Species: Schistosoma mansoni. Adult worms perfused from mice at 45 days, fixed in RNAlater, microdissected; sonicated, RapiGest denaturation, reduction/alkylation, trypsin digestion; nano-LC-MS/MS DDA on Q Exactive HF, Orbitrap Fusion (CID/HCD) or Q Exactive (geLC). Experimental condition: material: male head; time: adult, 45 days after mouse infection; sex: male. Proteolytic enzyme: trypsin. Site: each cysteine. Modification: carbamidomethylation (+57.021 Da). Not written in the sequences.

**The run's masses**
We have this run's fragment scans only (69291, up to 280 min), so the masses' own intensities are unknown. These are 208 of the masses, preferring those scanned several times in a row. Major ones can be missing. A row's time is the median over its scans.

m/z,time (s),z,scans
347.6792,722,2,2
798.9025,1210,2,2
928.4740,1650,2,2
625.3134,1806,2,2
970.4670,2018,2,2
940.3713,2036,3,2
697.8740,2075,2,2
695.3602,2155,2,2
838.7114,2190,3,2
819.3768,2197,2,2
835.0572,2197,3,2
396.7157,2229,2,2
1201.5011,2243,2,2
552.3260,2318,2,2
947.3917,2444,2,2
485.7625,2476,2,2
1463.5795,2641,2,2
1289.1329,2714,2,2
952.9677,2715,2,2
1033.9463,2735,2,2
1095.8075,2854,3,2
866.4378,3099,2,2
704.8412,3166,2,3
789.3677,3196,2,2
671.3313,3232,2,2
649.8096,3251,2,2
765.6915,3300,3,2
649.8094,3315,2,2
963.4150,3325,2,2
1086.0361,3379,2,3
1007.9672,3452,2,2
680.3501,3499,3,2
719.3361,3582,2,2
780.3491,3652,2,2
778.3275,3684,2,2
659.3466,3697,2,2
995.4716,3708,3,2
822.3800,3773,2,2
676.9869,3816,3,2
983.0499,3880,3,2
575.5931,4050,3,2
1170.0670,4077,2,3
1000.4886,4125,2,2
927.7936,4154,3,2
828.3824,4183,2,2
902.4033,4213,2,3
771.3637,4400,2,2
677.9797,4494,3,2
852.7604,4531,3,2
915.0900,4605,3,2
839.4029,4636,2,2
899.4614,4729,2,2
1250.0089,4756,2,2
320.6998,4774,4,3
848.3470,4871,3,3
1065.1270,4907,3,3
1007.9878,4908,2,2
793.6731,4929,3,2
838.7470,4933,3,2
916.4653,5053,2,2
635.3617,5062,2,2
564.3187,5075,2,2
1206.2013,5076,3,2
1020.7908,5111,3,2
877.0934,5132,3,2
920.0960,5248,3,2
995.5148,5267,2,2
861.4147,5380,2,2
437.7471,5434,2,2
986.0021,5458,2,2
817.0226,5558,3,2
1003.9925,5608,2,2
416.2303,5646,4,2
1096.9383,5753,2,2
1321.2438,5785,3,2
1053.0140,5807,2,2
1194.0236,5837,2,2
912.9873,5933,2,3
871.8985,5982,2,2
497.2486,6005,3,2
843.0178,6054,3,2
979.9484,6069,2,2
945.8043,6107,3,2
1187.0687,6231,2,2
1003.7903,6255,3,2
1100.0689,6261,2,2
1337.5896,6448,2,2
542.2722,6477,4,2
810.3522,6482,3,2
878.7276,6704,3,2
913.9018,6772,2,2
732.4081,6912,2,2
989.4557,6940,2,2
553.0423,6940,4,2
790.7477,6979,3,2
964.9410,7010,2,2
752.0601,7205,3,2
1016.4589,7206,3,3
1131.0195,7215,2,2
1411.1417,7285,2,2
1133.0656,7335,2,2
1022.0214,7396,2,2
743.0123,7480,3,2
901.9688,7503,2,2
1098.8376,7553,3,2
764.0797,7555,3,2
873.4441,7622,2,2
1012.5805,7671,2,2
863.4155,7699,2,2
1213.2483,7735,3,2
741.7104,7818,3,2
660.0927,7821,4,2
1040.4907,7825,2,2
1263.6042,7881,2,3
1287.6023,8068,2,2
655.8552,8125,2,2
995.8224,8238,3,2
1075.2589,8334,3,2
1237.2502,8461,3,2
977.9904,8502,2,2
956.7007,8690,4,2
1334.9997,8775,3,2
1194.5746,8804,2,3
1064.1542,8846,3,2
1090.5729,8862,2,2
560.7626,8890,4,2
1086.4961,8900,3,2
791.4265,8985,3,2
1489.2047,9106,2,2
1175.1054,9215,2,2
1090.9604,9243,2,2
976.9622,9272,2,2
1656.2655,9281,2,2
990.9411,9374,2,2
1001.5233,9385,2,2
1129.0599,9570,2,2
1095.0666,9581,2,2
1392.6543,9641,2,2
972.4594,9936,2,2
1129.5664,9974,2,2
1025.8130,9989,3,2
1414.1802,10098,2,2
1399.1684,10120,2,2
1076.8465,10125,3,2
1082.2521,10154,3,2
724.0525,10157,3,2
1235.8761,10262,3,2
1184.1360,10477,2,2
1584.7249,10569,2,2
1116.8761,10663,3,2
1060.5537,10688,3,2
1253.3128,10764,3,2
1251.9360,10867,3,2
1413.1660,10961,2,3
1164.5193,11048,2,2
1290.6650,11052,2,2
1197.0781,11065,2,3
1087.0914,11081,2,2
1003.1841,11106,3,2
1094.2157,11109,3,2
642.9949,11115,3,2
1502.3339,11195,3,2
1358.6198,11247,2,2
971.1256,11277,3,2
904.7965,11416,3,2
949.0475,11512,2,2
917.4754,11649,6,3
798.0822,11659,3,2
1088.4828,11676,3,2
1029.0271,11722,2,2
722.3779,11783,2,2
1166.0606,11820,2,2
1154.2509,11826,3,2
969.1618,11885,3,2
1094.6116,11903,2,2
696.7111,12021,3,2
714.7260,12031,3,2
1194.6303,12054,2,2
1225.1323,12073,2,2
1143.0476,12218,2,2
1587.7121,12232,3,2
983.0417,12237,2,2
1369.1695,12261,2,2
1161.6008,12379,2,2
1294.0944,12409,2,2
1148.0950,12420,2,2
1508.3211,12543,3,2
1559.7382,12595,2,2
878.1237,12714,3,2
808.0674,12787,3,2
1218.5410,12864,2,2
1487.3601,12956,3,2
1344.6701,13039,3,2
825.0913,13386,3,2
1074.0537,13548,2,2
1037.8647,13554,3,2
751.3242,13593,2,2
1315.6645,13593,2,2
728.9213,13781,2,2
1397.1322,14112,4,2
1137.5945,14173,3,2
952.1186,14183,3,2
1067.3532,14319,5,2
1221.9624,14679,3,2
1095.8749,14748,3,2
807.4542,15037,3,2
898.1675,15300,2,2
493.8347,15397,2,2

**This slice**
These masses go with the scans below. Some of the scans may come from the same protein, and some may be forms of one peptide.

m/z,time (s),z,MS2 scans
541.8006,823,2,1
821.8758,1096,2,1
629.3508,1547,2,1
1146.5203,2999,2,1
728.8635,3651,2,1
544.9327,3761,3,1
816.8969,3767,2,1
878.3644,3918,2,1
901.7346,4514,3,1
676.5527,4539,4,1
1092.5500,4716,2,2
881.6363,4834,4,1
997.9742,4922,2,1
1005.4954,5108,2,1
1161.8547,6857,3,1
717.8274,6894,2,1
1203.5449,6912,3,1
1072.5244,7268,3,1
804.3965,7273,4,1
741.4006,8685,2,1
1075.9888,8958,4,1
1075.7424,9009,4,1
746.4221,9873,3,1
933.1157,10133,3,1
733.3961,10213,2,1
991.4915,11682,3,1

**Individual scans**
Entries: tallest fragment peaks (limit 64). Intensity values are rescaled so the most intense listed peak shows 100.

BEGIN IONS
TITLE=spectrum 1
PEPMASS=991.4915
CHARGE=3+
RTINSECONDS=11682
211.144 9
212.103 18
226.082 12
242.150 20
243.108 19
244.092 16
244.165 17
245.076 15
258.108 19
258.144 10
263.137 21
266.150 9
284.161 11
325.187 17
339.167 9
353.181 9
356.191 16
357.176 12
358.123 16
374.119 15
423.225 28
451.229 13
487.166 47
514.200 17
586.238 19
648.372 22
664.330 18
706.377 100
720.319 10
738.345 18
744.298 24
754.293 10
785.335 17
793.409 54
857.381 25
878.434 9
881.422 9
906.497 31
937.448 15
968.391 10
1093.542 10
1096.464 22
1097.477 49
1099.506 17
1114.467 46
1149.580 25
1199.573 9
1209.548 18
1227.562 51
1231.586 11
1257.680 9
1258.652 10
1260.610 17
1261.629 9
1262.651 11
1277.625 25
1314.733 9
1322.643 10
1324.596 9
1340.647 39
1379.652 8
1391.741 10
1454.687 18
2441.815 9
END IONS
Assignment: EQITEHFNDIINQLQDQLSPSVFEK (confidence 99%)
Source protein: Erythrocyte membrane protein, putative (A0A5K4F7L8)
Fragment matches:
| m/z | ion |
|---|---|
| 423.225 | y3 |
| 706.377 | y6 |
| 793.409 | y7 |
| 906.497 | y8 |
| 1149.580 | y10 |
| 1277.625 | y11 |
| 258.108 | b2 |
| 738.345 | b6 |
| 1114.467 | b9 |
| 1227.562 | b10 |
| 1340.647 | b11 |
| 1454.687 | b12 |
| 258.144 | y2-H2O |
| 1260.610 | y11-NH3 |
| 353.181 | b3-H2O |
| 1096.464 | b9-H2O |
| 1209.548 | b10-H2O |
| 1322.643 | b11-H2O |
| 1199.573 | a10 |
| 242.150 | internal QI |
| 243.108 | internal NQ |
| 244.092 | internal QD |
| 266.150 | internal PSV-H2O |
| 284.161 | internal PSV |
| 356.191 | internal INQ |
| 357.176 | internal LQD |

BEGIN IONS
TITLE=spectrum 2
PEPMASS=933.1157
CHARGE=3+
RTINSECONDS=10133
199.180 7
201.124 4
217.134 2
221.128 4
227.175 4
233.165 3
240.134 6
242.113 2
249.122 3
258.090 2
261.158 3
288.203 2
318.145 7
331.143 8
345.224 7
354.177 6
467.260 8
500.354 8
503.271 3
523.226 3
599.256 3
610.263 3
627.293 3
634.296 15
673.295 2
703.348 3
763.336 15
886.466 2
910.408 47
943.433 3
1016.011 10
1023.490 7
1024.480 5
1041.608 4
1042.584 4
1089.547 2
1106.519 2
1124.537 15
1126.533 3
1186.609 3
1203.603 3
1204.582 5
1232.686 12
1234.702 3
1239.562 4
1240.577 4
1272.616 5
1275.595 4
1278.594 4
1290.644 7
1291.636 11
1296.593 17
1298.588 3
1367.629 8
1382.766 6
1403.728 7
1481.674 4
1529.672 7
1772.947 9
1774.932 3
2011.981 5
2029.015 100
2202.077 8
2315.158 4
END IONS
Assignment: LLPAANLCSTQFNAGDTIFECEGLR (confidence 99%)
Source protein: Erythrocyte membrane protein, putative (A0A5K4F7L8)
Fragment matches:
| m/z | ion |
|---|---|
| 288.203 | y2 |
| 345.224 | y3 |
| 634.296 | y5 |
| 763.336 | y6 |
| 910.408 | y7 |
| 1023.490 | y8 |
| 1124.537 | y9 |
| 1239.562 | y10 |
| 1296.593 | y11 |
| 1367.629 | y12 |
| 1481.674 | y13 |
| 227.175 | b2 |
| 1106.519 | y9-H2O |
| 199.180 | a2 |
| 240.134 | internal PAA |
| 354.177 | internal PAAN |
| 467.260 | internal PAANL |
| 627.293 | internal PAANLC |

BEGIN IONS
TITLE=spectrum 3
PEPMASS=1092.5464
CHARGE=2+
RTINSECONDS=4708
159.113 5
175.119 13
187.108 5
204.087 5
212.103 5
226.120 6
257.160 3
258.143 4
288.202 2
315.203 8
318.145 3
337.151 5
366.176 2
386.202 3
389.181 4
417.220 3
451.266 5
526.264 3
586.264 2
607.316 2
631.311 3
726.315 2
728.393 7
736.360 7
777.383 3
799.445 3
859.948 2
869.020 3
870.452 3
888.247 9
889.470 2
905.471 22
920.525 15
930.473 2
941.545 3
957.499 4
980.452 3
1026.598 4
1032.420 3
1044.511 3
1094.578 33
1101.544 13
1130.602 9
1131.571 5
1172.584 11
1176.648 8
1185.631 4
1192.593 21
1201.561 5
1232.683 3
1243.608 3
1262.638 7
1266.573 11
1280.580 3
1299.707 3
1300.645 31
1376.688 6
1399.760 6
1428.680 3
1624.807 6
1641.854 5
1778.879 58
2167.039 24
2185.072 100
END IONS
Assignment: SVGNSVVIEQHEPQYLEQK (confidence 90%)
Source protein: Erythrocyte membrane protein, putative (A0A5K4F7L8)
Fragment matches:
| m/z | ion |
|---|---|
| 905.471 | y7 |
| 1428.680 | y11 |
| 870.452 | y14 2+ |
| 187.108 | b2 |
| 1376.688 | b13 |
| 257.160 | y2-H2O |
| 258.143 | y2-NH3 |
| 386.202 | y3-H2O |
| 226.120 | b3-H2O |
| 526.264 | b6-H2O |
| 631.311 | b12-H2O 2+ |
| 159.113 | a2 |

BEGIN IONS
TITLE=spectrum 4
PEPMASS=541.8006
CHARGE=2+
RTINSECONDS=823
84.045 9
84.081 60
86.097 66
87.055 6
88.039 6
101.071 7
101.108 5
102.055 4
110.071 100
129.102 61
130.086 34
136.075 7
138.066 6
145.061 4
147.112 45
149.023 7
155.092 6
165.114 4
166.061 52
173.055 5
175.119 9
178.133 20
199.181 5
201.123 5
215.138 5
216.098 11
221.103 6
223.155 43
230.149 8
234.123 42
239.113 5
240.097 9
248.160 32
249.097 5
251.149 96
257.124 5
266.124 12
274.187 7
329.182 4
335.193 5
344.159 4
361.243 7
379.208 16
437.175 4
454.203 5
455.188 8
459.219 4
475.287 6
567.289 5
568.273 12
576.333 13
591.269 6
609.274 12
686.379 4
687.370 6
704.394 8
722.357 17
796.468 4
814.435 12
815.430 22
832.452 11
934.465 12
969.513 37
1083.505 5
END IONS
Assignment: LHQQTNLTK (confidence 99%)
Source protein: Erythrocyte membrane protein, putative (A0A5K4F7L8)
Fragment matches:
| m/z | ion |
|---|---|
| 147.112 | y1 |
| 248.160 | y2 |
| 361.243 | y3 |
| 475.287 | y4 |
| 576.333 | y5 |
| 704.394 | y6 |
| 832.452 | y7 |
| 969.513 | y8 |
| 251.149 | b2 |
| 379.208 | b3 |
| 722.357 | b6 |
| 129.102 | y1-H2O |
| 130.086 | y1-NH3 |
| 230.149 | y2-H2O |
| 686.379 | y6-H2O |
| 687.370 | y6-NH3 |
| 814.435 | y7-H2O |
| 815.430 | y7-NH3 |
| 223.155 | a2 |
| 215.138 | internal LT |
| 216.098 | internal TN |
| 257.124 | internal QQ |
| 266.124 | internal HQ |
| 329.182 | internal TNL |
| 344.159 | internal QTN |
| 84.045 | Imm-Q-NH3 |
| 84.081 | Imm-K-NH3 |
| 86.097 | Imm-L/I |
| 87.055 | Imm-N |
| 101.071 | Imm-Q |
| 101.108 | Imm-K |
| 110.071 | Imm-H |

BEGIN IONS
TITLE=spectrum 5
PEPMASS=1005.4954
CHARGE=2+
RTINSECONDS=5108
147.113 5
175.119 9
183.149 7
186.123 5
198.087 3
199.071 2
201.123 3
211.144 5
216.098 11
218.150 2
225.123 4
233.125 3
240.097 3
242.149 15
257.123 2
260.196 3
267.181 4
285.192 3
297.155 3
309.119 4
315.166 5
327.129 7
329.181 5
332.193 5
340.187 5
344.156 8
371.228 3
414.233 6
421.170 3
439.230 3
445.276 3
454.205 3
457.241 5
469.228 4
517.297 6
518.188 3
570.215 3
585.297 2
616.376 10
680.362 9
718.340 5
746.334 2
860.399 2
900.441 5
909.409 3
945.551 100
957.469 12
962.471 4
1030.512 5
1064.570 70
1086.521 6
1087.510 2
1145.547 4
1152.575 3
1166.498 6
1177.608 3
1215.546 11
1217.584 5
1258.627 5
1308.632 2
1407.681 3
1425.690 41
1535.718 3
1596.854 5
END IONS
Assignment: IQSQQPIEEGGYYEQIK (confidence 99%)
Source protein: Erythrocyte membrane protein, putative (A0A5K4F7L8)
Fragment matches:
| m/z | ion |
|---|---|
| 147.113 | y1 |
| 260.196 | y2 |
| 517.297 | y4 |
| 680.362 | y5 |
| 900.441 | y7 |
| 957.469 | y8 |
| 1086.521 | y9 |
| 1215.546 | y10 |
| 1425.690 | y12 |
| 242.149 | b2 |
| 329.181 | b3 |
| 457.241 | b4 |
| 585.297 | b5 |
| 371.228 | y3-NH3 |
| 1407.681 | y12-H2O |
| 1535.718 | y13-H2O |
| 225.123 | b2-NH3 |
| 439.230 | b4-H2O |
| 340.187 | internal PIE |
| 344.156 | internal QSQ |
| 421.170 | internal YEQ |
| 469.228 | internal PIEE |

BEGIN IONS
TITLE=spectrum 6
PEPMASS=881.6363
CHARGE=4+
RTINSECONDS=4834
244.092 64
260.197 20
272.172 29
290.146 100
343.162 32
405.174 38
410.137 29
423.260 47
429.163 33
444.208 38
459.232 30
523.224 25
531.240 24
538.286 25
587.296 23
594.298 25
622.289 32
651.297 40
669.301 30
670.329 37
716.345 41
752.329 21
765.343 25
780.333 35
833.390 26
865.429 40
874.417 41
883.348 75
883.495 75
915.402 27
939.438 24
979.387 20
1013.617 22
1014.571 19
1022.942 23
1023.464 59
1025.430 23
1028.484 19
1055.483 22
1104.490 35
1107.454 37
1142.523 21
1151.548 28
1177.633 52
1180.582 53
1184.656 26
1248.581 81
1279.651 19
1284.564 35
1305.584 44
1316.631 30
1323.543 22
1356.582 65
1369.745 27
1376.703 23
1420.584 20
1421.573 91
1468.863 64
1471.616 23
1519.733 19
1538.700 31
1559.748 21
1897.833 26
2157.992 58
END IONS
Assignment: FSNYSNSVHQQHHVYSEIPTDDSAETMM(ox)PR (confidence 35%); FSNYSNSVHQQHHVYSEIPTDDSAETM(ox)MPR (confidence 25%)
Source protein: Erythrocyte membrane protein, putative (A0A5K4F7L8), if the peptide is right
Fragment matches under the best match:
| m/z | ion |
|---|---|
| 272.172 | y2 |
| 651.297 | y5 |
| 780.333 | y6 |
| 833.390 | b14 2+ |
| 1022.942 | b17 2+ |
| 2157.992 | b18 |
| 915.402 | b24 3+ |
| 587.296 | y5-CH4SO |
| 1897.833 | b16-H2O |
| 1284.564 | b22-H2O 2+ |

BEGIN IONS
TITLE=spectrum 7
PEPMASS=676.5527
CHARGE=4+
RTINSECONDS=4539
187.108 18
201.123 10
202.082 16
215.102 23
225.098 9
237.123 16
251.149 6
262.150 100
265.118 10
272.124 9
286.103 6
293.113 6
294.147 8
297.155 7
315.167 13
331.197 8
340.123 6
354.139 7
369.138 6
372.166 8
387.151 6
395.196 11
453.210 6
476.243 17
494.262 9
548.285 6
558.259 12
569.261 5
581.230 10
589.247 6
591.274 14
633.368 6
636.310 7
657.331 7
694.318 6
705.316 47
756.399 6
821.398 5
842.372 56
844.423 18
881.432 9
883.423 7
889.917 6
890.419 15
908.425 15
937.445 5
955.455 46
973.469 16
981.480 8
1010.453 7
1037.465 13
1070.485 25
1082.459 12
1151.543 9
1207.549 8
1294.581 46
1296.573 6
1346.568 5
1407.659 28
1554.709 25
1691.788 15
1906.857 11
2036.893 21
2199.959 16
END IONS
Assignment: VDSTTYEESHFISHDIHNDVDSR (confidence 99%)
Source protein: Erythrocyte membrane protein, putative (A0A5K4F7L8)
Fragment matches:
| m/z | ion |
|---|---|
| 262.150 | y2 |
| 476.243 | y4 |
| 591.274 | y5 |
| 705.316 | y6 |
| 842.372 | y7 |
| 955.455 | y8 |
| 1070.485 | y9 |
| 1207.549 | y10 |
| 1294.581 | y11 |
| 1407.659 | y12 |
| 1554.709 | y13 |
| 1691.788 | y14 |
| 889.917 | y15 2+ |
| 2036.893 | y17 |
| 2199.959 | y18 |
| 215.102 | b2 |
| 937.445 | y8-H2O |
| 1010.453 | y17-NH3 2+ |
| 187.108 | a2 |
| 201.123 | internal IS |
| 225.098 | internal SH |
| 237.123 | internal TY-CO |
| 251.149 | internal IH |
| 265.118 | internal TY |
| 293.113 | internal YE |
| 340.123 | internal SHD |
| 354.139 | internal ESH |
| 372.166 | internal SHF |
| 453.210 | internal ISHD |

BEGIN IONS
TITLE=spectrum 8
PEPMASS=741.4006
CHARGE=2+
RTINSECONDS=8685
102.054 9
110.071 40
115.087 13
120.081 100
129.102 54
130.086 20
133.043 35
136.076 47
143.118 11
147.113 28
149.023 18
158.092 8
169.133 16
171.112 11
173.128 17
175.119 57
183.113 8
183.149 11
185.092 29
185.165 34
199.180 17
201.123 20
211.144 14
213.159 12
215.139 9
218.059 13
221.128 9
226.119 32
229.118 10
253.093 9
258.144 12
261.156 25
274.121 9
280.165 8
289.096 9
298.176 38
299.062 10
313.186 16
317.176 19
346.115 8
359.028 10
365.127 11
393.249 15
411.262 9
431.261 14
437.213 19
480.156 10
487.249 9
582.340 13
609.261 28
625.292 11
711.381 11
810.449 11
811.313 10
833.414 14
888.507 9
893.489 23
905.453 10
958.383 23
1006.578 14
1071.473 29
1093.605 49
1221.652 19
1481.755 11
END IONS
Assignment: VPQSLM(ox)VEFFIR (confidence 90%)
Source protein: Erythrocyte membrane protein, putative (A0A5K4F7L8)
Fragment matches:
| m/z | ion |
|---|---|
| 175.119 | y1 |
| 582.340 | y4 |
| 711.381 | y5 |
| 810.449 | y6 |
| 158.092 | y1-NH3 |
| 893.489 | y7-CH4SO |
| 1006.578 | y8-CH4SO |
| 1093.605 | y9-CH4SO |
| 169.133 | a2 |
| 102.054 | Imm-E |
| 120.081 | Imm-F |
Probable co-eluting peptide: SPLIIFSDGDFDR [z=2] - b2 185.092, b3 298.176, b4 411.262, y3 437.213, y5 609.261, y8 958.383, y9 1071.473

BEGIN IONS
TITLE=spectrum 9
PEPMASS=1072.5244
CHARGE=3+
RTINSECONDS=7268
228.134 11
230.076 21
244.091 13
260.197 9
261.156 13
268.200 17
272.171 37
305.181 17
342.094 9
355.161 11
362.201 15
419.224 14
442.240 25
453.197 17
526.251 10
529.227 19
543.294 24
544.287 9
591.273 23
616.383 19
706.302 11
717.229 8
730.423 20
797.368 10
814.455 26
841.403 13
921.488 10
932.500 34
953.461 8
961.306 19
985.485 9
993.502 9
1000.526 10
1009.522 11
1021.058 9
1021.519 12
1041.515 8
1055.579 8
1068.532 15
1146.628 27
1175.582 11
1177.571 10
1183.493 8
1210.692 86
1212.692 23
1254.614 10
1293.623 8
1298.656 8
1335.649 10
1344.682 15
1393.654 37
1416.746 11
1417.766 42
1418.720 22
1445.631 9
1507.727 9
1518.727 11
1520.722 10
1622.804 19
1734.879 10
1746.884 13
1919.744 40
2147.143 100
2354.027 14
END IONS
Assignment: AVDNEPVYNQTHIN(deam)LITDEQTYLTHGTK (confidence 40%); AVDNEPVYNQTHINLITDEQTYLTHGTK picked at isotope +1 (confidence 35%); AVDNEPVYN(deam)QTHINLITDEQTYLTHGTK (confidence 10%)
Source protein: Erythrocyte membrane protein, putative (A0A5K4F7L8)
Fragment matches under the best match:
| m/z | ion |
|---|---|
| 305.181 | y3 |
| 442.240 | y4 |
| 543.294 | y5 |
| 1177.571 | y10 |
| 1393.654 | y12 |
| 1734.879 | y15 |
| 529.227 | b5 |
| 1335.649 | y23-NH3 2+ |
| 953.461 | b17-H2O 2+ |

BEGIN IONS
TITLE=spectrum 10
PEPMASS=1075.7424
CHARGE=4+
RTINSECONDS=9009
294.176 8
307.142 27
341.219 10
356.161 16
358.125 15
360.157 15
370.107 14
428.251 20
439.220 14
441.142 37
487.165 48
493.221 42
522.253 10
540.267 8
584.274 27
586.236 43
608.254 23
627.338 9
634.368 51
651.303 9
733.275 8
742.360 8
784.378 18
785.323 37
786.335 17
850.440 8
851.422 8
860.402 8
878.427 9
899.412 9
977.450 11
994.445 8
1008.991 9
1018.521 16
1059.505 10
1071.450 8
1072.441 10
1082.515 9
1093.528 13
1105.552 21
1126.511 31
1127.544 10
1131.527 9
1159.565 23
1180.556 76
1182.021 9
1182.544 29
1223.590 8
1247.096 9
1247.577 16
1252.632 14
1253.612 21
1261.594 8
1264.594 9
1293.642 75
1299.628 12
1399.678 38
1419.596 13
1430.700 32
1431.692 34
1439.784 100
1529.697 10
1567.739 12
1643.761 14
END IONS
Assignment: YQVDSSTDQIINTNQTLEGFSYNNHHLSNETDFAIQR (confidence 60%)
Source protein: Erythrocyte membrane protein, putative (A0A5K4F7L8), if the peptide is right
Fragment matches:
| m/z | ion |
|---|---|
| 634.368 | y5 |
| 850.440 | y7 |
| 1093.528 | y9 |
| 1180.556 | y10 |
| 1293.642 | y11 |
| 1430.700 | y12 |
| 784.378 | y13 2+ |
| 341.219 | internal IIN |
| 1431.692 | y12 isotope |

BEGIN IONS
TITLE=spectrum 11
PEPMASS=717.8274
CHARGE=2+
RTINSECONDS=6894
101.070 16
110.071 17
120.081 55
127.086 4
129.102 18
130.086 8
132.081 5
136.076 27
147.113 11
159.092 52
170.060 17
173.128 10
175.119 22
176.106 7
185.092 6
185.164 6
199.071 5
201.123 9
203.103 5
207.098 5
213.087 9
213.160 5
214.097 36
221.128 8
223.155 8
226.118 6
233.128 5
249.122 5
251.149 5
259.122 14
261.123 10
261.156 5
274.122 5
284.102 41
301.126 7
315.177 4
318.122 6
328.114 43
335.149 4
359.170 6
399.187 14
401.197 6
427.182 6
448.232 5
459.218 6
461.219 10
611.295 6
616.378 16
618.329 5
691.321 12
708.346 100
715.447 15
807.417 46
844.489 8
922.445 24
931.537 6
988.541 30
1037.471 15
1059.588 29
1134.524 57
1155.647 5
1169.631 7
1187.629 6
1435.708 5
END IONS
Assignment: WNPDDVPYLCR (confidence 99%)
Source protein: Erythrocyte membrane protein, putative (A0A5K4F7L8)
Fragment matches:
| m/z | ion |
|---|---|
| 175.119 | y1 |
| 335.149 | y2 |
| 448.232 | y3 |
| 611.295 | y4 |
| 708.346 | y5 |
| 807.417 | y6 |
| 922.445 | y7 |
| 1037.471 | y8 |
| 1134.524 | y9 |
| 301.126 | b2 |
| 318.122 | y2-NH3 |
| 691.321 | y5-NH3 |
| 284.102 | b2-NH3 |
| 185.092 | internal PD-CO |
| 213.087 | internal PD |
| 233.128 | internal PY-CO |
| 261.123 | internal PY |
| 274.122 | internal LC |
| 328.114 | internal PDD |
| 427.182 | internal PDDV |
| 136.076 | Imm-Y |
| 159.092 | Imm-W |

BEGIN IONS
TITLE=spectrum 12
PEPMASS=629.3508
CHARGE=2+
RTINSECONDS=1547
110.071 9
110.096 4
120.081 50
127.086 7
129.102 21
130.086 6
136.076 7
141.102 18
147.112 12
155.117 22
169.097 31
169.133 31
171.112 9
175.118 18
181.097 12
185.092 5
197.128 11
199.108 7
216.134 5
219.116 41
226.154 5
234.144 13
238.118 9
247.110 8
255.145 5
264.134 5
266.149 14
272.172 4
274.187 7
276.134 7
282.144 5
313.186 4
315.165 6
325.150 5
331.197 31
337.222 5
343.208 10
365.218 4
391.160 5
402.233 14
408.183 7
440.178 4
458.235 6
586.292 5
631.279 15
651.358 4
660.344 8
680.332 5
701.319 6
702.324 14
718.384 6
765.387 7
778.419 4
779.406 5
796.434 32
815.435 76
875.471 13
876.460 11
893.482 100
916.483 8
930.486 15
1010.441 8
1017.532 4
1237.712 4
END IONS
Assignment: PAPVPPITNHSK (confidence 99%)
Source protein: Erythrocyte membrane protein, putative (A0A5K4F7L8)
Fragment matches:
| m/z | ion |
|---|---|
| 147.112 | y1 |
| 234.144 | y2 |
| 586.292 | y5 |
| 796.434 | y7 |
| 893.482 | y8 |
| 169.097 | b2 |
| 266.149 | b3 |
| 365.218 | b4 |
| 129.102 | y1-H2O |
| 130.086 | y1-NH3 |
| 216.134 | y2-H2O |
| 778.419 | y7-H2O |
| 779.406 | y7-NH3 |
| 875.471 | y8-H2O |
| 876.460 | y8-NH3 |
| 141.102 | a2 |
| 337.222 | a4 |
| 660.344 | internal PPITNH |
| 110.071 | Imm-H |

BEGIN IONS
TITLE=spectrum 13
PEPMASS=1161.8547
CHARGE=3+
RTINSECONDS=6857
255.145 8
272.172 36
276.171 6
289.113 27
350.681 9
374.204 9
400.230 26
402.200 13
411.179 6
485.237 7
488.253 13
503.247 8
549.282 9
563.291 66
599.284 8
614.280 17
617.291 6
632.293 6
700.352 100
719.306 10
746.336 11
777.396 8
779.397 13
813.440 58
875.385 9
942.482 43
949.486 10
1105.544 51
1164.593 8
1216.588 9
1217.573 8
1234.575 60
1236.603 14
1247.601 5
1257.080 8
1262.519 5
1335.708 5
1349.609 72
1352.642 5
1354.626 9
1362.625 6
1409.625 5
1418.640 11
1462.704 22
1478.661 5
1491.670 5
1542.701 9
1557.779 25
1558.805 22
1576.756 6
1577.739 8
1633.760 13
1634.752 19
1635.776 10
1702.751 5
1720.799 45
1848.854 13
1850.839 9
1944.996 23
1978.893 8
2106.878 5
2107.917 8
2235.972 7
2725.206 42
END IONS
Assignment: SSNLTEQPDFKEEEESGNLDECEIHYQPR picked at isotope +3 (confidence 85%)
Source protein: Erythrocyte membrane protein, putative (A0A5K4F7L8)
Fragment matches:
| m/z | ion |
|---|---|
| 272.172 | y2 |
| 400.230 | y3 |
| 563.291 | y4 |
| 700.352 | y5 |
| 350.681 | y5 2+ |
| 813.440 | y6 |
| 942.482 | y7 |
| 289.113 | b3 |
| 402.200 | b4 |
| 503.247 | b5 |
| 632.293 | b6 |
| 1247.601 | b11 |
| 255.145 | y2-NH3 |
| 485.237 | b5-H2O |
| 614.280 | b6-H2O |
| 374.204 | a4 |
| 488.253 | internal PDFK |
| 617.291 | internal PDFKE |
| 746.336 | internal PDFKEE |

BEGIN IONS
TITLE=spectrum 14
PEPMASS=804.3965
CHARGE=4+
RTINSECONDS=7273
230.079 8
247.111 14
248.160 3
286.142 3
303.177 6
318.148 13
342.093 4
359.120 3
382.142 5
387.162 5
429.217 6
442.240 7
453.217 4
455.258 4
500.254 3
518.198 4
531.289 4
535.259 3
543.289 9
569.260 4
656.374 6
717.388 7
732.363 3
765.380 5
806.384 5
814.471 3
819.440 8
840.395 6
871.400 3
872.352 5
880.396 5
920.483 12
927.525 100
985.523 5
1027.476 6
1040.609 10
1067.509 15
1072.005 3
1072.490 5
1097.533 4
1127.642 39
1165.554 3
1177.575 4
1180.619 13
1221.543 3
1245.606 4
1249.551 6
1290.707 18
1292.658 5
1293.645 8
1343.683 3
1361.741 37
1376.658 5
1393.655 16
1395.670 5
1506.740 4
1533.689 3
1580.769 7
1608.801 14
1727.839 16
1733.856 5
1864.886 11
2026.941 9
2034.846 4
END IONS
Assignment: AVDNEPVYNQTHINLITDEQTYLTHGTK (confidence 90%)
Source protein: Erythrocyte membrane protein, putative (A0A5K4F7L8)
Fragment matches:
| m/z | ion |
|---|---|
| 248.160 | y2 |
| 442.240 | y4 |
| 543.289 | y5 |
| 656.374 | y6 |
| 819.440 | y7 |
| 920.483 | y8 |
| 1177.575 | y10 |
| 1393.655 | y12 |
| 1506.740 | y13 |
| 1733.856 | y15 |
| 1245.606 | y21 2+ |
| 1343.683 | y23 2+ |
| 286.142 | b3 |
| 1376.658 | y12-NH3 |
| 871.400 | b8-NH3 |
| 732.363 | b13-H2O 2+ |

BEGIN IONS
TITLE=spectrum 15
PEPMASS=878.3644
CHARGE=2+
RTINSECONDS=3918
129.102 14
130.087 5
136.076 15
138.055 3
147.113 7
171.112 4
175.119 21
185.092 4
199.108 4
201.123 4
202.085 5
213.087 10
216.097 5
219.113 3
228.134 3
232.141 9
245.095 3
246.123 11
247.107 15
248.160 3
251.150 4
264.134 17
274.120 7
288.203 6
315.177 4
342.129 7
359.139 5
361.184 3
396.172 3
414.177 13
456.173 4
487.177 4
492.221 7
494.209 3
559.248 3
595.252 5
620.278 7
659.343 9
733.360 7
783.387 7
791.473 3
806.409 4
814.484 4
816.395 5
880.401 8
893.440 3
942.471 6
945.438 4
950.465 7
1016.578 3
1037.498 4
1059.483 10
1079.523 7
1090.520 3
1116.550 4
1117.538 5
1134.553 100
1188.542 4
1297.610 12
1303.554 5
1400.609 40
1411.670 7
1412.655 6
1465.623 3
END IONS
Assignment: QYPDENEM(ox)IQMEGR (confidence 99%)
Source protein: Erythrocyte membrane protein, putative (A0A5K4F7L8)
Fragment matches:
| m/z | ion |
|---|---|
| 175.119 | y1 |
| 232.141 | y2 |
| 361.184 | y3 |
| 492.221 | y4 |
| 620.278 | y5 |
| 733.360 | y6 |
| 880.401 | y7 |
| 1059.483 | y9-CH4SO |
| 1303.554 | y11-CH4SO |
| 1400.609 | y12-CH4SO |
| 274.120 | b2-H2O |
| 487.177 | b4-NH3 |
| 264.134 | a2 |
| 136.076 | Imm-Y |
Probable co-eluting peptide: TPM(ox)NYPSGSFGPTTAGR [z=2] - b2 199.108, y7 659.343, y10 950.465, y11 1037.498, y12 1134.553, y13 1297.610

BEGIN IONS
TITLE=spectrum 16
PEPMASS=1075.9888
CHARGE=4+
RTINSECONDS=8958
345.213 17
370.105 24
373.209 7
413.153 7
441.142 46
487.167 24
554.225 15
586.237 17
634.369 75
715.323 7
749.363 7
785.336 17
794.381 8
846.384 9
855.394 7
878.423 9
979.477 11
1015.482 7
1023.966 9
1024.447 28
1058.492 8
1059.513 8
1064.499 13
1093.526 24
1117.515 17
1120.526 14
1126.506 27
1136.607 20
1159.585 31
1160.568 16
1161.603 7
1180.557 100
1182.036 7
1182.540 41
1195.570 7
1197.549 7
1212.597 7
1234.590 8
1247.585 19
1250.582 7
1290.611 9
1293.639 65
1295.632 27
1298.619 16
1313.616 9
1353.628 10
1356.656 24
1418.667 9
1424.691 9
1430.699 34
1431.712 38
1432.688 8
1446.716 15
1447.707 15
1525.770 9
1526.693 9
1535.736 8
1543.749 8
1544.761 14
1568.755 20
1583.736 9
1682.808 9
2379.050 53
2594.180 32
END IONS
Assignment: YQVDSSTDQIINTNQTLEGFSYNN(deam)HHLSNETDFAIQR (confidence 50%); YQVDSSTDQIINTNQTLEGFSYN(deam)NHHLSNETDFAIQR (confidence 30%)
Source protein: Erythrocyte membrane protein, putative (A0A5K4F7L8), if the peptide is right
Fragment matches under the best match:
| m/z | ion |
|---|---|
| 634.369 | y5 |
| 979.477 | y8 |
| 1093.526 | y9 |
| 1180.557 | y10 |
| 1293.639 | y11 |
| 1430.699 | y12 |
| 1682.808 | y14 |
| 1023.966 | y17 2+ |
| 2594.180 | y22 |
| 1418.667 | y24 2+ |
| 1250.582 | b11 |
| 1431.712 | y12 isotope |

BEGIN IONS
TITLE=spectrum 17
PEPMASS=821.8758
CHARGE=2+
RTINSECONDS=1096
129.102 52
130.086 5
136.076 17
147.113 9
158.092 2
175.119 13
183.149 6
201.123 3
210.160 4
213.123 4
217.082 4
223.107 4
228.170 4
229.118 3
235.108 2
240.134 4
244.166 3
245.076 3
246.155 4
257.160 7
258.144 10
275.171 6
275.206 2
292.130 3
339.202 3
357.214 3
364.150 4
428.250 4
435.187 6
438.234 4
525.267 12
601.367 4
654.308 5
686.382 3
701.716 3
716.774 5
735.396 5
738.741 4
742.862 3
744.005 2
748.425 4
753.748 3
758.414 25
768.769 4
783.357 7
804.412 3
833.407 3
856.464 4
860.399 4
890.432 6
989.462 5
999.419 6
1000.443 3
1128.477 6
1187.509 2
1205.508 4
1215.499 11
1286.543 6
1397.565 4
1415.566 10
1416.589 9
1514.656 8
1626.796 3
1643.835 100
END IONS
Assignment: KVEASETDEESYQK (confidence 99%)
Source protein: Erythrocyte membrane protein, putative (A0A5K4F7L8)
Fragment matches:
| m/z | ion |
|---|---|
| 147.113 | y1 |
| 275.171 | y2 |
| 438.234 | y3 |
| 525.267 | y4 |
| 654.308 | y5 |
| 783.357 | y6 |
| 999.419 | y8 |
| 1128.477 | y9 |
| 1215.499 | y10 |
| 1286.543 | y11 |
| 1415.566 | y12 |
| 1514.656 | y13 |
| 228.170 | b2 |
| 357.214 | b3 |
| 428.250 | b4 |
| 860.399 | b8 |
| 1205.508 | b11 |
| 129.102 | y1-H2O |
| 130.086 | y1-NH3 |
| 257.160 | y2-H2O |
| 258.144 | y2-NH3 |
| 1397.565 | y12-H2O |
| 210.160 | b2-H2O |
| 339.202 | b3-H2O |
| 1187.509 | b11-H2O |
| 136.076 | Imm-Y |

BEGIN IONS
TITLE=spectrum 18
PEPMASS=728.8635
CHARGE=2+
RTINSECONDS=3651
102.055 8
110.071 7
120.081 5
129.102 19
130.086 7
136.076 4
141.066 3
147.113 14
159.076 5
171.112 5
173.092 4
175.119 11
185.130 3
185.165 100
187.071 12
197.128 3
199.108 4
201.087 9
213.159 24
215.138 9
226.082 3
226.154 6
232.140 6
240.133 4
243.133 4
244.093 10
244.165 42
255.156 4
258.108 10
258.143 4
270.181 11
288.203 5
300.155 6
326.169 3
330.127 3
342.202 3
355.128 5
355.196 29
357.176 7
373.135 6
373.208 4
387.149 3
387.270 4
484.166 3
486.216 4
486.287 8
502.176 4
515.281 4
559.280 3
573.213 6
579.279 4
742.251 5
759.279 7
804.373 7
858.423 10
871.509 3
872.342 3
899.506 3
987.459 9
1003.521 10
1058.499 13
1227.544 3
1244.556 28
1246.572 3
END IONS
Assignment: VIGEAEENEIEPK (confidence 99%)
Source protein: Erythrocyte membrane protein, putative (A0A5K4F7L8)
Fragment matches:
| m/z | ion |
|---|---|
| 147.113 | y1 |
| 244.165 | y2 |
| 373.208 | y3 |
| 486.287 | y4 |
| 858.423 | y7 |
| 987.459 | y8 |
| 1058.499 | y9 |
| 1244.556 | y11 |
| 213.159 | b2 |
| 270.181 | b3 |
| 129.102 | y1-H2O |
| 130.086 | y1-NH3 |
| 226.154 | y2-H2O |
| 355.196 | y3-H2O |
| 1227.544 | y11-NH3 |
| 185.165 | a2 |
| 159.076 | internal GE-CO |
| 171.112 | internal IG |
| 173.092 | internal EA-CO |
| 187.071 | internal GE |
| 201.087 | internal EA |
| 215.138 | internal EI-CO |
| 226.082 | internal EN-H2O |
| 243.133 | internal EI |
| 244.093 | internal EN |
| 258.108 | internal GEA |
| 300.155 | internal IGE |
| 330.127 | internal EAE |
| 357.176 | internal NEI |
| 373.135 | internal EEN |
| 387.149 | internal GEAE |
| 486.216 | internal ENEI |
| 502.176 | internal EENE |
| 102.055 | Imm-E |

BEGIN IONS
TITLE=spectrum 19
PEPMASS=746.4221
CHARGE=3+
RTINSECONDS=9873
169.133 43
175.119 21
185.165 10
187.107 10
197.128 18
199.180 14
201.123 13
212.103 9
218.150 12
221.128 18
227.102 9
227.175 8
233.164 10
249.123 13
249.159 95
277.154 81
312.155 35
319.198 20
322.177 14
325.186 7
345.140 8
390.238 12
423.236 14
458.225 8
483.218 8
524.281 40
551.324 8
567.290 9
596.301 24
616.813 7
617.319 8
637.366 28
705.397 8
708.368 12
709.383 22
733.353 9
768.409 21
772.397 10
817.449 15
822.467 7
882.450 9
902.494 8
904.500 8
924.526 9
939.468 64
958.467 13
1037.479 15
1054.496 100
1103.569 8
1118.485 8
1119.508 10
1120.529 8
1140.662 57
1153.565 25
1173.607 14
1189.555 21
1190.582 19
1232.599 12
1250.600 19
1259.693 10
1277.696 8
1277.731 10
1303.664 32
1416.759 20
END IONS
Assignment: LYILSGEALHPNIAEALITAK (confidence 90%)
Source protein: Erythrocyte membrane protein, putative (A0A5K4F7L8)
Fragment matches:
| m/z | ion |
|---|---|
| 218.150 | y2 |
| 319.198 | y3 |
| 1140.662 | y11 |
| 1277.731 | y12 |
| 924.526 | y18 2+ |
| 277.154 | b2 |
| 390.238 | b3 |
| 201.123 | y2-NH3 |
| 249.159 | a2 |
| 325.186 | internal PNI |
| 345.140 | internal SGEA |
| 596.301 | internal PNIAEA |

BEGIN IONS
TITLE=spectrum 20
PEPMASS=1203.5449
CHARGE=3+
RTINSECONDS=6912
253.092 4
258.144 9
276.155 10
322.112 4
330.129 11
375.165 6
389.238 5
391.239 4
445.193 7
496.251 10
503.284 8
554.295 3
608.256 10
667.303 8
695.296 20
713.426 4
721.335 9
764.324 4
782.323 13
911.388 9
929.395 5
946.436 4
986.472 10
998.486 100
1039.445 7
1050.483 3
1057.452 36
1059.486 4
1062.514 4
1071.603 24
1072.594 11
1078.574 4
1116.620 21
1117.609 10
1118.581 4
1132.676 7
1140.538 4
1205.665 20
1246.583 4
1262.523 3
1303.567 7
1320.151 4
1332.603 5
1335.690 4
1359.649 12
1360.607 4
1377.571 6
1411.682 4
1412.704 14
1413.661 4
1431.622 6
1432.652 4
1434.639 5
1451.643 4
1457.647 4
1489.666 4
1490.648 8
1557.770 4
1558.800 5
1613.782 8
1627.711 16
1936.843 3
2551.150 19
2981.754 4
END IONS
Assignment: DDVIDHSFQPYNIQTHAHLDEENEEENLEK (confidence 90%)
Source protein: Erythrocyte membrane protein, putative (A0A5K4F7L8)
Fragment matches:
| m/z | ion |
|---|---|
| 276.155 | y2 |
| 389.238 | y3 |
| 503.284 | y4 |
| 1262.523 | y10 |
| 1377.571 | y11 |
| 1490.648 | y12 |
| 1627.711 | y13 |
| 1936.843 | y16 |
| 1457.647 | y24 2+ |
| 330.129 | b3 |
| 695.296 | b6 |
| 782.323 | b7 |
| 929.395 | b8 |
| 1057.452 | b9 |
| 1431.622 | b12 |
| 258.144 | y2-H2O |
| 764.324 | b7-H2O |
| 911.388 | b8-H2O |
| 1039.445 | b9-H2O |
| 667.303 | a6 |
| 375.165 | internal PYN |

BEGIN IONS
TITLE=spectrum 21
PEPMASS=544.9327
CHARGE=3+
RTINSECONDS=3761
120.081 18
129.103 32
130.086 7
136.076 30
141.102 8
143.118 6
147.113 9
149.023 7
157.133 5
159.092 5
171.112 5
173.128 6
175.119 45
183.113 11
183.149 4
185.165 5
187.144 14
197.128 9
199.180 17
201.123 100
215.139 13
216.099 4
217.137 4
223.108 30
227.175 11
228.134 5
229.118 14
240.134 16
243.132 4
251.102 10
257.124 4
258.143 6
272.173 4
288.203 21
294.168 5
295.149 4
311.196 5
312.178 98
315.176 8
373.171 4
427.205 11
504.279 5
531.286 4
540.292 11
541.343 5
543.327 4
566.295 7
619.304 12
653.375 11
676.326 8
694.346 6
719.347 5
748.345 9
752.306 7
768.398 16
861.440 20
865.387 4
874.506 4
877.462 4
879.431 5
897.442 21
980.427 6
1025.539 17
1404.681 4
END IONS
Assignment: DLSYEKEDIIDHR (confidence 99%)
Source protein: Erythrocyte membrane protein, putative (A0A5K4F7L8)
Fragment matches:
| m/z | ion |
|---|---|
| 175.119 | y1 |
| 312.178 | y2 |
| 427.205 | y3 |
| 540.292 | y4 |
| 653.375 | y5 |
| 768.398 | y6 |
| 897.442 | y7 |
| 1025.539 | y8 |
| 1404.681 | y11 |
| 229.118 | b2 |
| 865.387 | b7 |
| 980.427 | b8 |
| 294.168 | y2-H2O |
| 295.149 | y2-NH3 |
| 879.431 | y7-H2O |
| 201.123 | a2 |
| 199.180 | internal II-CO |
| 223.108 | internal SY-CO |
| 227.175 | internal II |
| 240.134 | internal EK-H2O |
| 251.102 | internal SY |
| 258.143 | internal EK |
| 373.171 | internal KED |
| 136.076 | Imm-Y |

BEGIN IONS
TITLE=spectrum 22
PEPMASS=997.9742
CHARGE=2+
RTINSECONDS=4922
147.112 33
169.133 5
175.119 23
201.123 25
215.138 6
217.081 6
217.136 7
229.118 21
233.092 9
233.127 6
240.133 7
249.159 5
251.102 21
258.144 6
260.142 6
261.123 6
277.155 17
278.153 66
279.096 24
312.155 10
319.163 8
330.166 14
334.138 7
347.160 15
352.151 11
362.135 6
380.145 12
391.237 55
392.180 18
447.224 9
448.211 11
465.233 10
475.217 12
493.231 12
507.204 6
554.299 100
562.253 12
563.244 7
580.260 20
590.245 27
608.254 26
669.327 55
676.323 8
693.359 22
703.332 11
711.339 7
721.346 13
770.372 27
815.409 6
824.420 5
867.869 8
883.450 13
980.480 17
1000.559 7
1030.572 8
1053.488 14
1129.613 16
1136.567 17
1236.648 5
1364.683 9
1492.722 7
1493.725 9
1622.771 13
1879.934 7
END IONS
Assignment: DEKEEQ(deam)VTNLDNIQYR (confidence 80%)
Source protein: Erythrocyte membrane protein, putative (A0A5K4F7L8), if the peptide is right
Fragment matches:
| m/z | ion |
|---|---|
| 175.119 | y1 |
| 693.359 | y5 |
| 1136.567 | y9 |
| 1364.683 | y11 |
| 1493.725 | y12 |
| 1622.771 | y13 |
| 1879.934 | y15 |
| 217.081 | a2 |

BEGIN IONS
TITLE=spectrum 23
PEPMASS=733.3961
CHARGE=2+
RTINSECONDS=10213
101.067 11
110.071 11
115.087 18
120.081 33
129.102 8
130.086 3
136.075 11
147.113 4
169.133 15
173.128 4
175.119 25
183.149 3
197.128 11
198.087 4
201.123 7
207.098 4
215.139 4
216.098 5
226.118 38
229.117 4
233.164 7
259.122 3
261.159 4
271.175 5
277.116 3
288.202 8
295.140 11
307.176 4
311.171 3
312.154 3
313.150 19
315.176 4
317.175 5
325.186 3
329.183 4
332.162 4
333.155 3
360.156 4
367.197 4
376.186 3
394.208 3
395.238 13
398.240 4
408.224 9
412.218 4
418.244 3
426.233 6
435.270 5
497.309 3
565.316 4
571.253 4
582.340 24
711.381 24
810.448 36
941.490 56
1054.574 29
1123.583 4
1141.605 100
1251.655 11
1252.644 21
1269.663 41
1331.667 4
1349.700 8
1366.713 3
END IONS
Compared with scan 8, this peptide measures about 16.01 Da lighter. Shared peaks include that scan's y1, y4, y5 and y6.
Assignment: VPQSLMVEFFIR (confidence 99%)
Source protein: Erythrocyte membrane protein, putative (A0A5K4F7L8)
Fragment matches:
| m/z | ion |
|---|---|
| 175.119 | y1 |
| 288.202 | y2 |
| 435.270 | y3 |
| 582.340 | y4 |
| 711.381 | y5 |
| 810.448 | y6 |
| 941.490 | y7 |
| 1054.574 | y8 |
| 1141.605 | y9 |
| 1269.663 | y10 |
| 1366.713 | y11 |
| 197.128 | b2 |
| 325.186 | b3 |
| 412.218 | b4 |
| 271.175 | y2-NH3 |
| 418.244 | y3-NH3 |
| 565.316 | y4-NH3 |
| 1251.655 | y10-H2O |
| 1252.644 | y10-NH3 |
| 1349.700 | y11-NH3 |
| 307.176 | b3-H2O |
| 394.208 | b4-H2O |
| 169.133 | a2 |
| 173.128 | internal SL-CO |
| 198.087 | internal QS-H2O |
| 201.123 | internal SL |
| 216.098 | internal QS |
| 226.118 | internal PQ |
| 229.117 | internal VE |
| 233.164 | internal FI-CO |
| 261.159 | internal FI |
| 277.116 | internal EF |
| 295.140 | internal PQS-H2O |
| 311.171 | internal QSL-H2O |
| 313.150 | internal PQS |
| 329.183 | internal QSL |
| 332.162 | internal SLM |
| 360.156 | internal MVE |
| 376.186 | internal VEF |
| 426.233 | internal PQSL |
| 120.081 | Imm-F |

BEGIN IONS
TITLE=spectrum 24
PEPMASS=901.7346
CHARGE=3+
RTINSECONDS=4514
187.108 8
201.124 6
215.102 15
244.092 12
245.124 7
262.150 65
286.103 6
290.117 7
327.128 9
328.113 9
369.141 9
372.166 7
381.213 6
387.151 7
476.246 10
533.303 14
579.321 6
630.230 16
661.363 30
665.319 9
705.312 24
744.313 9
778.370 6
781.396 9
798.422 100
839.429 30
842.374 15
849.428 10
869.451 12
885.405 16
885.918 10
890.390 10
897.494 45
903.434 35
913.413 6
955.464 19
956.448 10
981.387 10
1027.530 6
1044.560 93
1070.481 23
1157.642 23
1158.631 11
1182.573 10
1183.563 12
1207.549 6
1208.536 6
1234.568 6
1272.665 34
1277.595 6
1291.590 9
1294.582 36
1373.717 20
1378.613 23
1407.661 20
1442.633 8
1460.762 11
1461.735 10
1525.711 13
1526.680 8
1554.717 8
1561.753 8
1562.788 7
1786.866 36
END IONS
The same neutral mass as scan 7, at another charge and at about the same time. Recurring here: that scan's y6, y7, y8, y9, y10, y11, y12 and y13.
Assignment: VDSTTYEESHFISHDIHNDVDSR (confidence 99%)
Source protein: Erythrocyte membrane protein, putative (A0A5K4F7L8)
Fragment matches:
| m/z | ion |
|---|---|
| 262.150 | y2 |
| 476.246 | y4 |
| 705.312 | y6 |
| 842.374 | y7 |
| 955.464 | y8 |
| 1070.481 | y9 |
| 1207.549 | y10 |
| 1294.582 | y11 |
| 1407.661 | y12 |
| 1554.717 | y13 |
| 215.102 | b2 |
| 245.124 | y2-NH3 |
| 187.108 | a2 |
| 372.166 | internal SHF |

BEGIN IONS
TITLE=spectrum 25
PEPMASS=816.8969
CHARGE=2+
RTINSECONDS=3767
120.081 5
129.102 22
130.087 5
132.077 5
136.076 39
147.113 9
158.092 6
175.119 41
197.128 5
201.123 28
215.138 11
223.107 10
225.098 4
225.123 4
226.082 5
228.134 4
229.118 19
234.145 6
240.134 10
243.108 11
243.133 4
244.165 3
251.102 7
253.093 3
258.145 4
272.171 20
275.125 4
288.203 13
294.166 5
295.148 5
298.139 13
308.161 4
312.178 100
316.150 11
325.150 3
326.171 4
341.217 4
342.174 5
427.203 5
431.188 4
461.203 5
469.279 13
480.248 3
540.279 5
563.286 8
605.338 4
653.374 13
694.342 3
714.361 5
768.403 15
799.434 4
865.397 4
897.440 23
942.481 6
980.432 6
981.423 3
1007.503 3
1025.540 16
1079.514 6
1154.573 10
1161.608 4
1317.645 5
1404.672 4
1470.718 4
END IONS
The same neutral mass as scan 21, at another charge and at about the same time. Recurring here: scan 21's y1, y2, y3, y5, y6, y7, y8 and y11.
Assignment: DLSYEKEDIIDHR (confidence 99%)
Source protein: Erythrocyte membrane protein, putative (A0A5K4F7L8)
Fragment matches:
| m/z | ion |
|---|---|
| 175.119 | y1 |
| 312.178 | y2 |
| 427.203 | y3 |
| 653.374 | y5 |
| 768.403 | y6 |
| 897.440 | y7 |
| 1025.540 | y8 |
| 1154.573 | y9 |
| 1317.645 | y10 |
| 1404.672 | y11 |
| 229.118 | b2 |
| 316.150 | b3 |
| 865.397 | b7 |
| 980.432 | b8 |
| 158.092 | y1-NH3 |
| 294.166 | y2-H2O |
| 295.148 | y2-NH3 |
| 298.139 | b3-H2O |
| 461.203 | b4-H2O |
| 201.123 | a2 |
| 223.107 | internal SY-CO |
| 225.098 | internal DH-CO |
| 240.134 | internal EK-H2O |
| 251.102 | internal SY |
| 253.093 | internal DH |
| 258.145 | internal EK |
| 136.076 | Imm-Y |

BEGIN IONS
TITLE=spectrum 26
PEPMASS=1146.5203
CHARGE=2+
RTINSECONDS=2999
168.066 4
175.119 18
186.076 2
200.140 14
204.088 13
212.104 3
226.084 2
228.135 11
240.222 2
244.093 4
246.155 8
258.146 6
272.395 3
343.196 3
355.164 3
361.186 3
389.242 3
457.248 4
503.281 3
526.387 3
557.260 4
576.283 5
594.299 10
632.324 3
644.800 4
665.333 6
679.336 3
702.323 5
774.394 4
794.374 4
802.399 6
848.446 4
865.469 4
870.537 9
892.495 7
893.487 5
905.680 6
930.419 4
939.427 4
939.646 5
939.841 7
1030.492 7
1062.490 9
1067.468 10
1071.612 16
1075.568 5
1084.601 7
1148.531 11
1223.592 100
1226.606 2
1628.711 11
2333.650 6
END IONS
Assignment: NIQTHAHLDEENEEENLEK (confidence 99%)
Source protein: Erythrocyte membrane protein, putative (A0A5K4F7L8)
Fragment matches:
| m/z | ion |
|---|---|
| 389.242 | y3 |
| 503.281 | y4 |
| 632.324 | y5 |
| 228.135 | b2 |
| 457.248 | b4 |
| 594.299 | b5 |
| 665.333 | b6 |
| 802.399 | b7 |
| 1030.492 | b9 |
| 644.800 | b11 2+ |
| 258.146 | y2-H2O |
| 576.283 | b5-H2O |
| 200.140 | a2 |
| 343.196 | internal IQT |

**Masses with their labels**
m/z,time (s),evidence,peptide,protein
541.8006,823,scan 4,LHQQTNLTK,"Erythrocyte membrane protein, putative (A0A5K4F7L8)"
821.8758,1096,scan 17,KVEASETDEESYQK,"Erythrocyte membrane protein, putative (A0A5K4F7L8)"
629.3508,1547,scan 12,PAPVPPITNHSK,"Erythrocyte membrane protein, putative (A0A5K4F7L8)"
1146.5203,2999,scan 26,NIQTHAHLDEENEEENLEK,"Erythrocyte membrane protein, putative (A0A5K4F7L8)"
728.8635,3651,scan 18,VIGEAEENEIEPK,"Erythrocyte membrane protein, putative (A0A5K4F7L8)"
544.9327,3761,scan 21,DLSYEKEDIIDHR,"Erythrocyte membrane protein, putative (A0A5K4F7L8)"
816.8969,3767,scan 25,DLSYEKEDIIDHR,"Erythrocyte membrane protein, putative (A0A5K4F7L8)"
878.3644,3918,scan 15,QYPDENEM(ox)IQMEGR,"Erythrocyte membrane protein, putative (A0A5K4F7L8)"
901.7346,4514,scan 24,VDSTTYEESHFISHDIHNDVDSR,"Erythrocyte membrane protein, putative (A0A5K4F7L8)"
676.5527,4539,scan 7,VDSTTYEESHFISHDIHNDVDSR,"Erythrocyte membrane protein, putative (A0A5K4F7L8)"
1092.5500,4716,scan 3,SVGNSVVIEQHEPQYLEQK,"Erythrocyte membrane protein, putative (A0A5K4F7L8)"
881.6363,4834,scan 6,FSNYSNSVHQQHHVYSEIPTDDSAETMM(ox)PR (only a guess),"Erythrocyte membrane protein, putative (A0A5K4F7L8), if the peptide is right"
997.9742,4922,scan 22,DEKEEQ(deam)VTNLDNIQYR (uncertain),"Erythrocyte membrane protein, putative (A0A5K4F7L8), if the peptide is right"
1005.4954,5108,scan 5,IQSQQPIEEGGYYEQIK,"Erythrocyte membrane protein, putative (A0A5K4F7L8)"
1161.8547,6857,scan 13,SSNLTEQPDFKEEEESGNLDECEIHYQPR picked at isotope +3,"Erythrocyte membrane protein, putative (A0A5K4F7L8)"
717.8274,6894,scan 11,WNPDDVPYLCR,"Erythrocyte membrane protein, putative (A0A5K4F7L8)"
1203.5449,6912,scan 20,DDVIDHSFQPYNIQTHAHLDEENEEENLEK,"Erythrocyte membrane protein, putative (A0A5K4F7L8)"
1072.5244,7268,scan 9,AVDNEPVYNQTHIN(deam)LITDEQTYLTHGTK (uncertain),"Erythrocyte membrane protein, putative (A0A5K4F7L8)"
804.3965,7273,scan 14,AVDNEPVYNQTHINLITDEQTYLTHGTK,"Erythrocyte membrane protein, putative (A0A5K4F7L8)"
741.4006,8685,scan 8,VPQSLM(ox)VEFFIR,"Erythrocyte membrane protein, putative (A0A5K4F7L8)"
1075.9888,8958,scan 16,YQVDSSTDQIINTNQTLEGFSYNN(deam)HHLSNETDFAIQR (only a guess),"Erythrocyte membrane protein, putative (A0A5K4F7L8), if the peptide is right"
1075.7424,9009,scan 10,YQVDSSTDQIINTNQTLEGFSYNNHHLSNETDFAIQR (uncertain),"Erythrocyte membrane protein, putative (A0A5K4F7L8), if the peptide is right"
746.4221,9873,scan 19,LYILSGEALHPNIAEALITAK,"Erythrocyte membrane protein, putative (A0A5K4F7L8)"
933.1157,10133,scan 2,LLPAANLCSTQFNAGDTIFECEGLR,"Erythrocyte membrane protein, putative (A0A5K4F7L8)"
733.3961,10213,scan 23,VPQSLMVEFFIR,"Erythrocyte membrane protein, putative (A0A5K4F7L8)"
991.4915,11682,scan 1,EQITEHFNDIINQLQDQLSPSVFEK,"Erythrocyte membrane protein, putative (A0A5K4F7L8)"

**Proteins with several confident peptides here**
- Scans 1, 2, 3, 4, 5, 7, 8, 9, 11, 12, 13, 14, 15, 17, 18, 19, 20, 21, 23, 24, 25 and 26: 18 peptides of Erythrocyte membrane protein, putative (A0A5K4F7L8). These scans cover residues 917-935, 1035-1047, 1095-1125, 1166-1194, 1213-1237, 1259-1271, 1343-1370, 1387-1416, 1610-1646, 2057-2068, 2095-2103, 2142-2153, 2158-2178, 2181-2191 and 2239-2263 of its 2266 residues. Scans 6, 10, 16 and 22 may belong here too.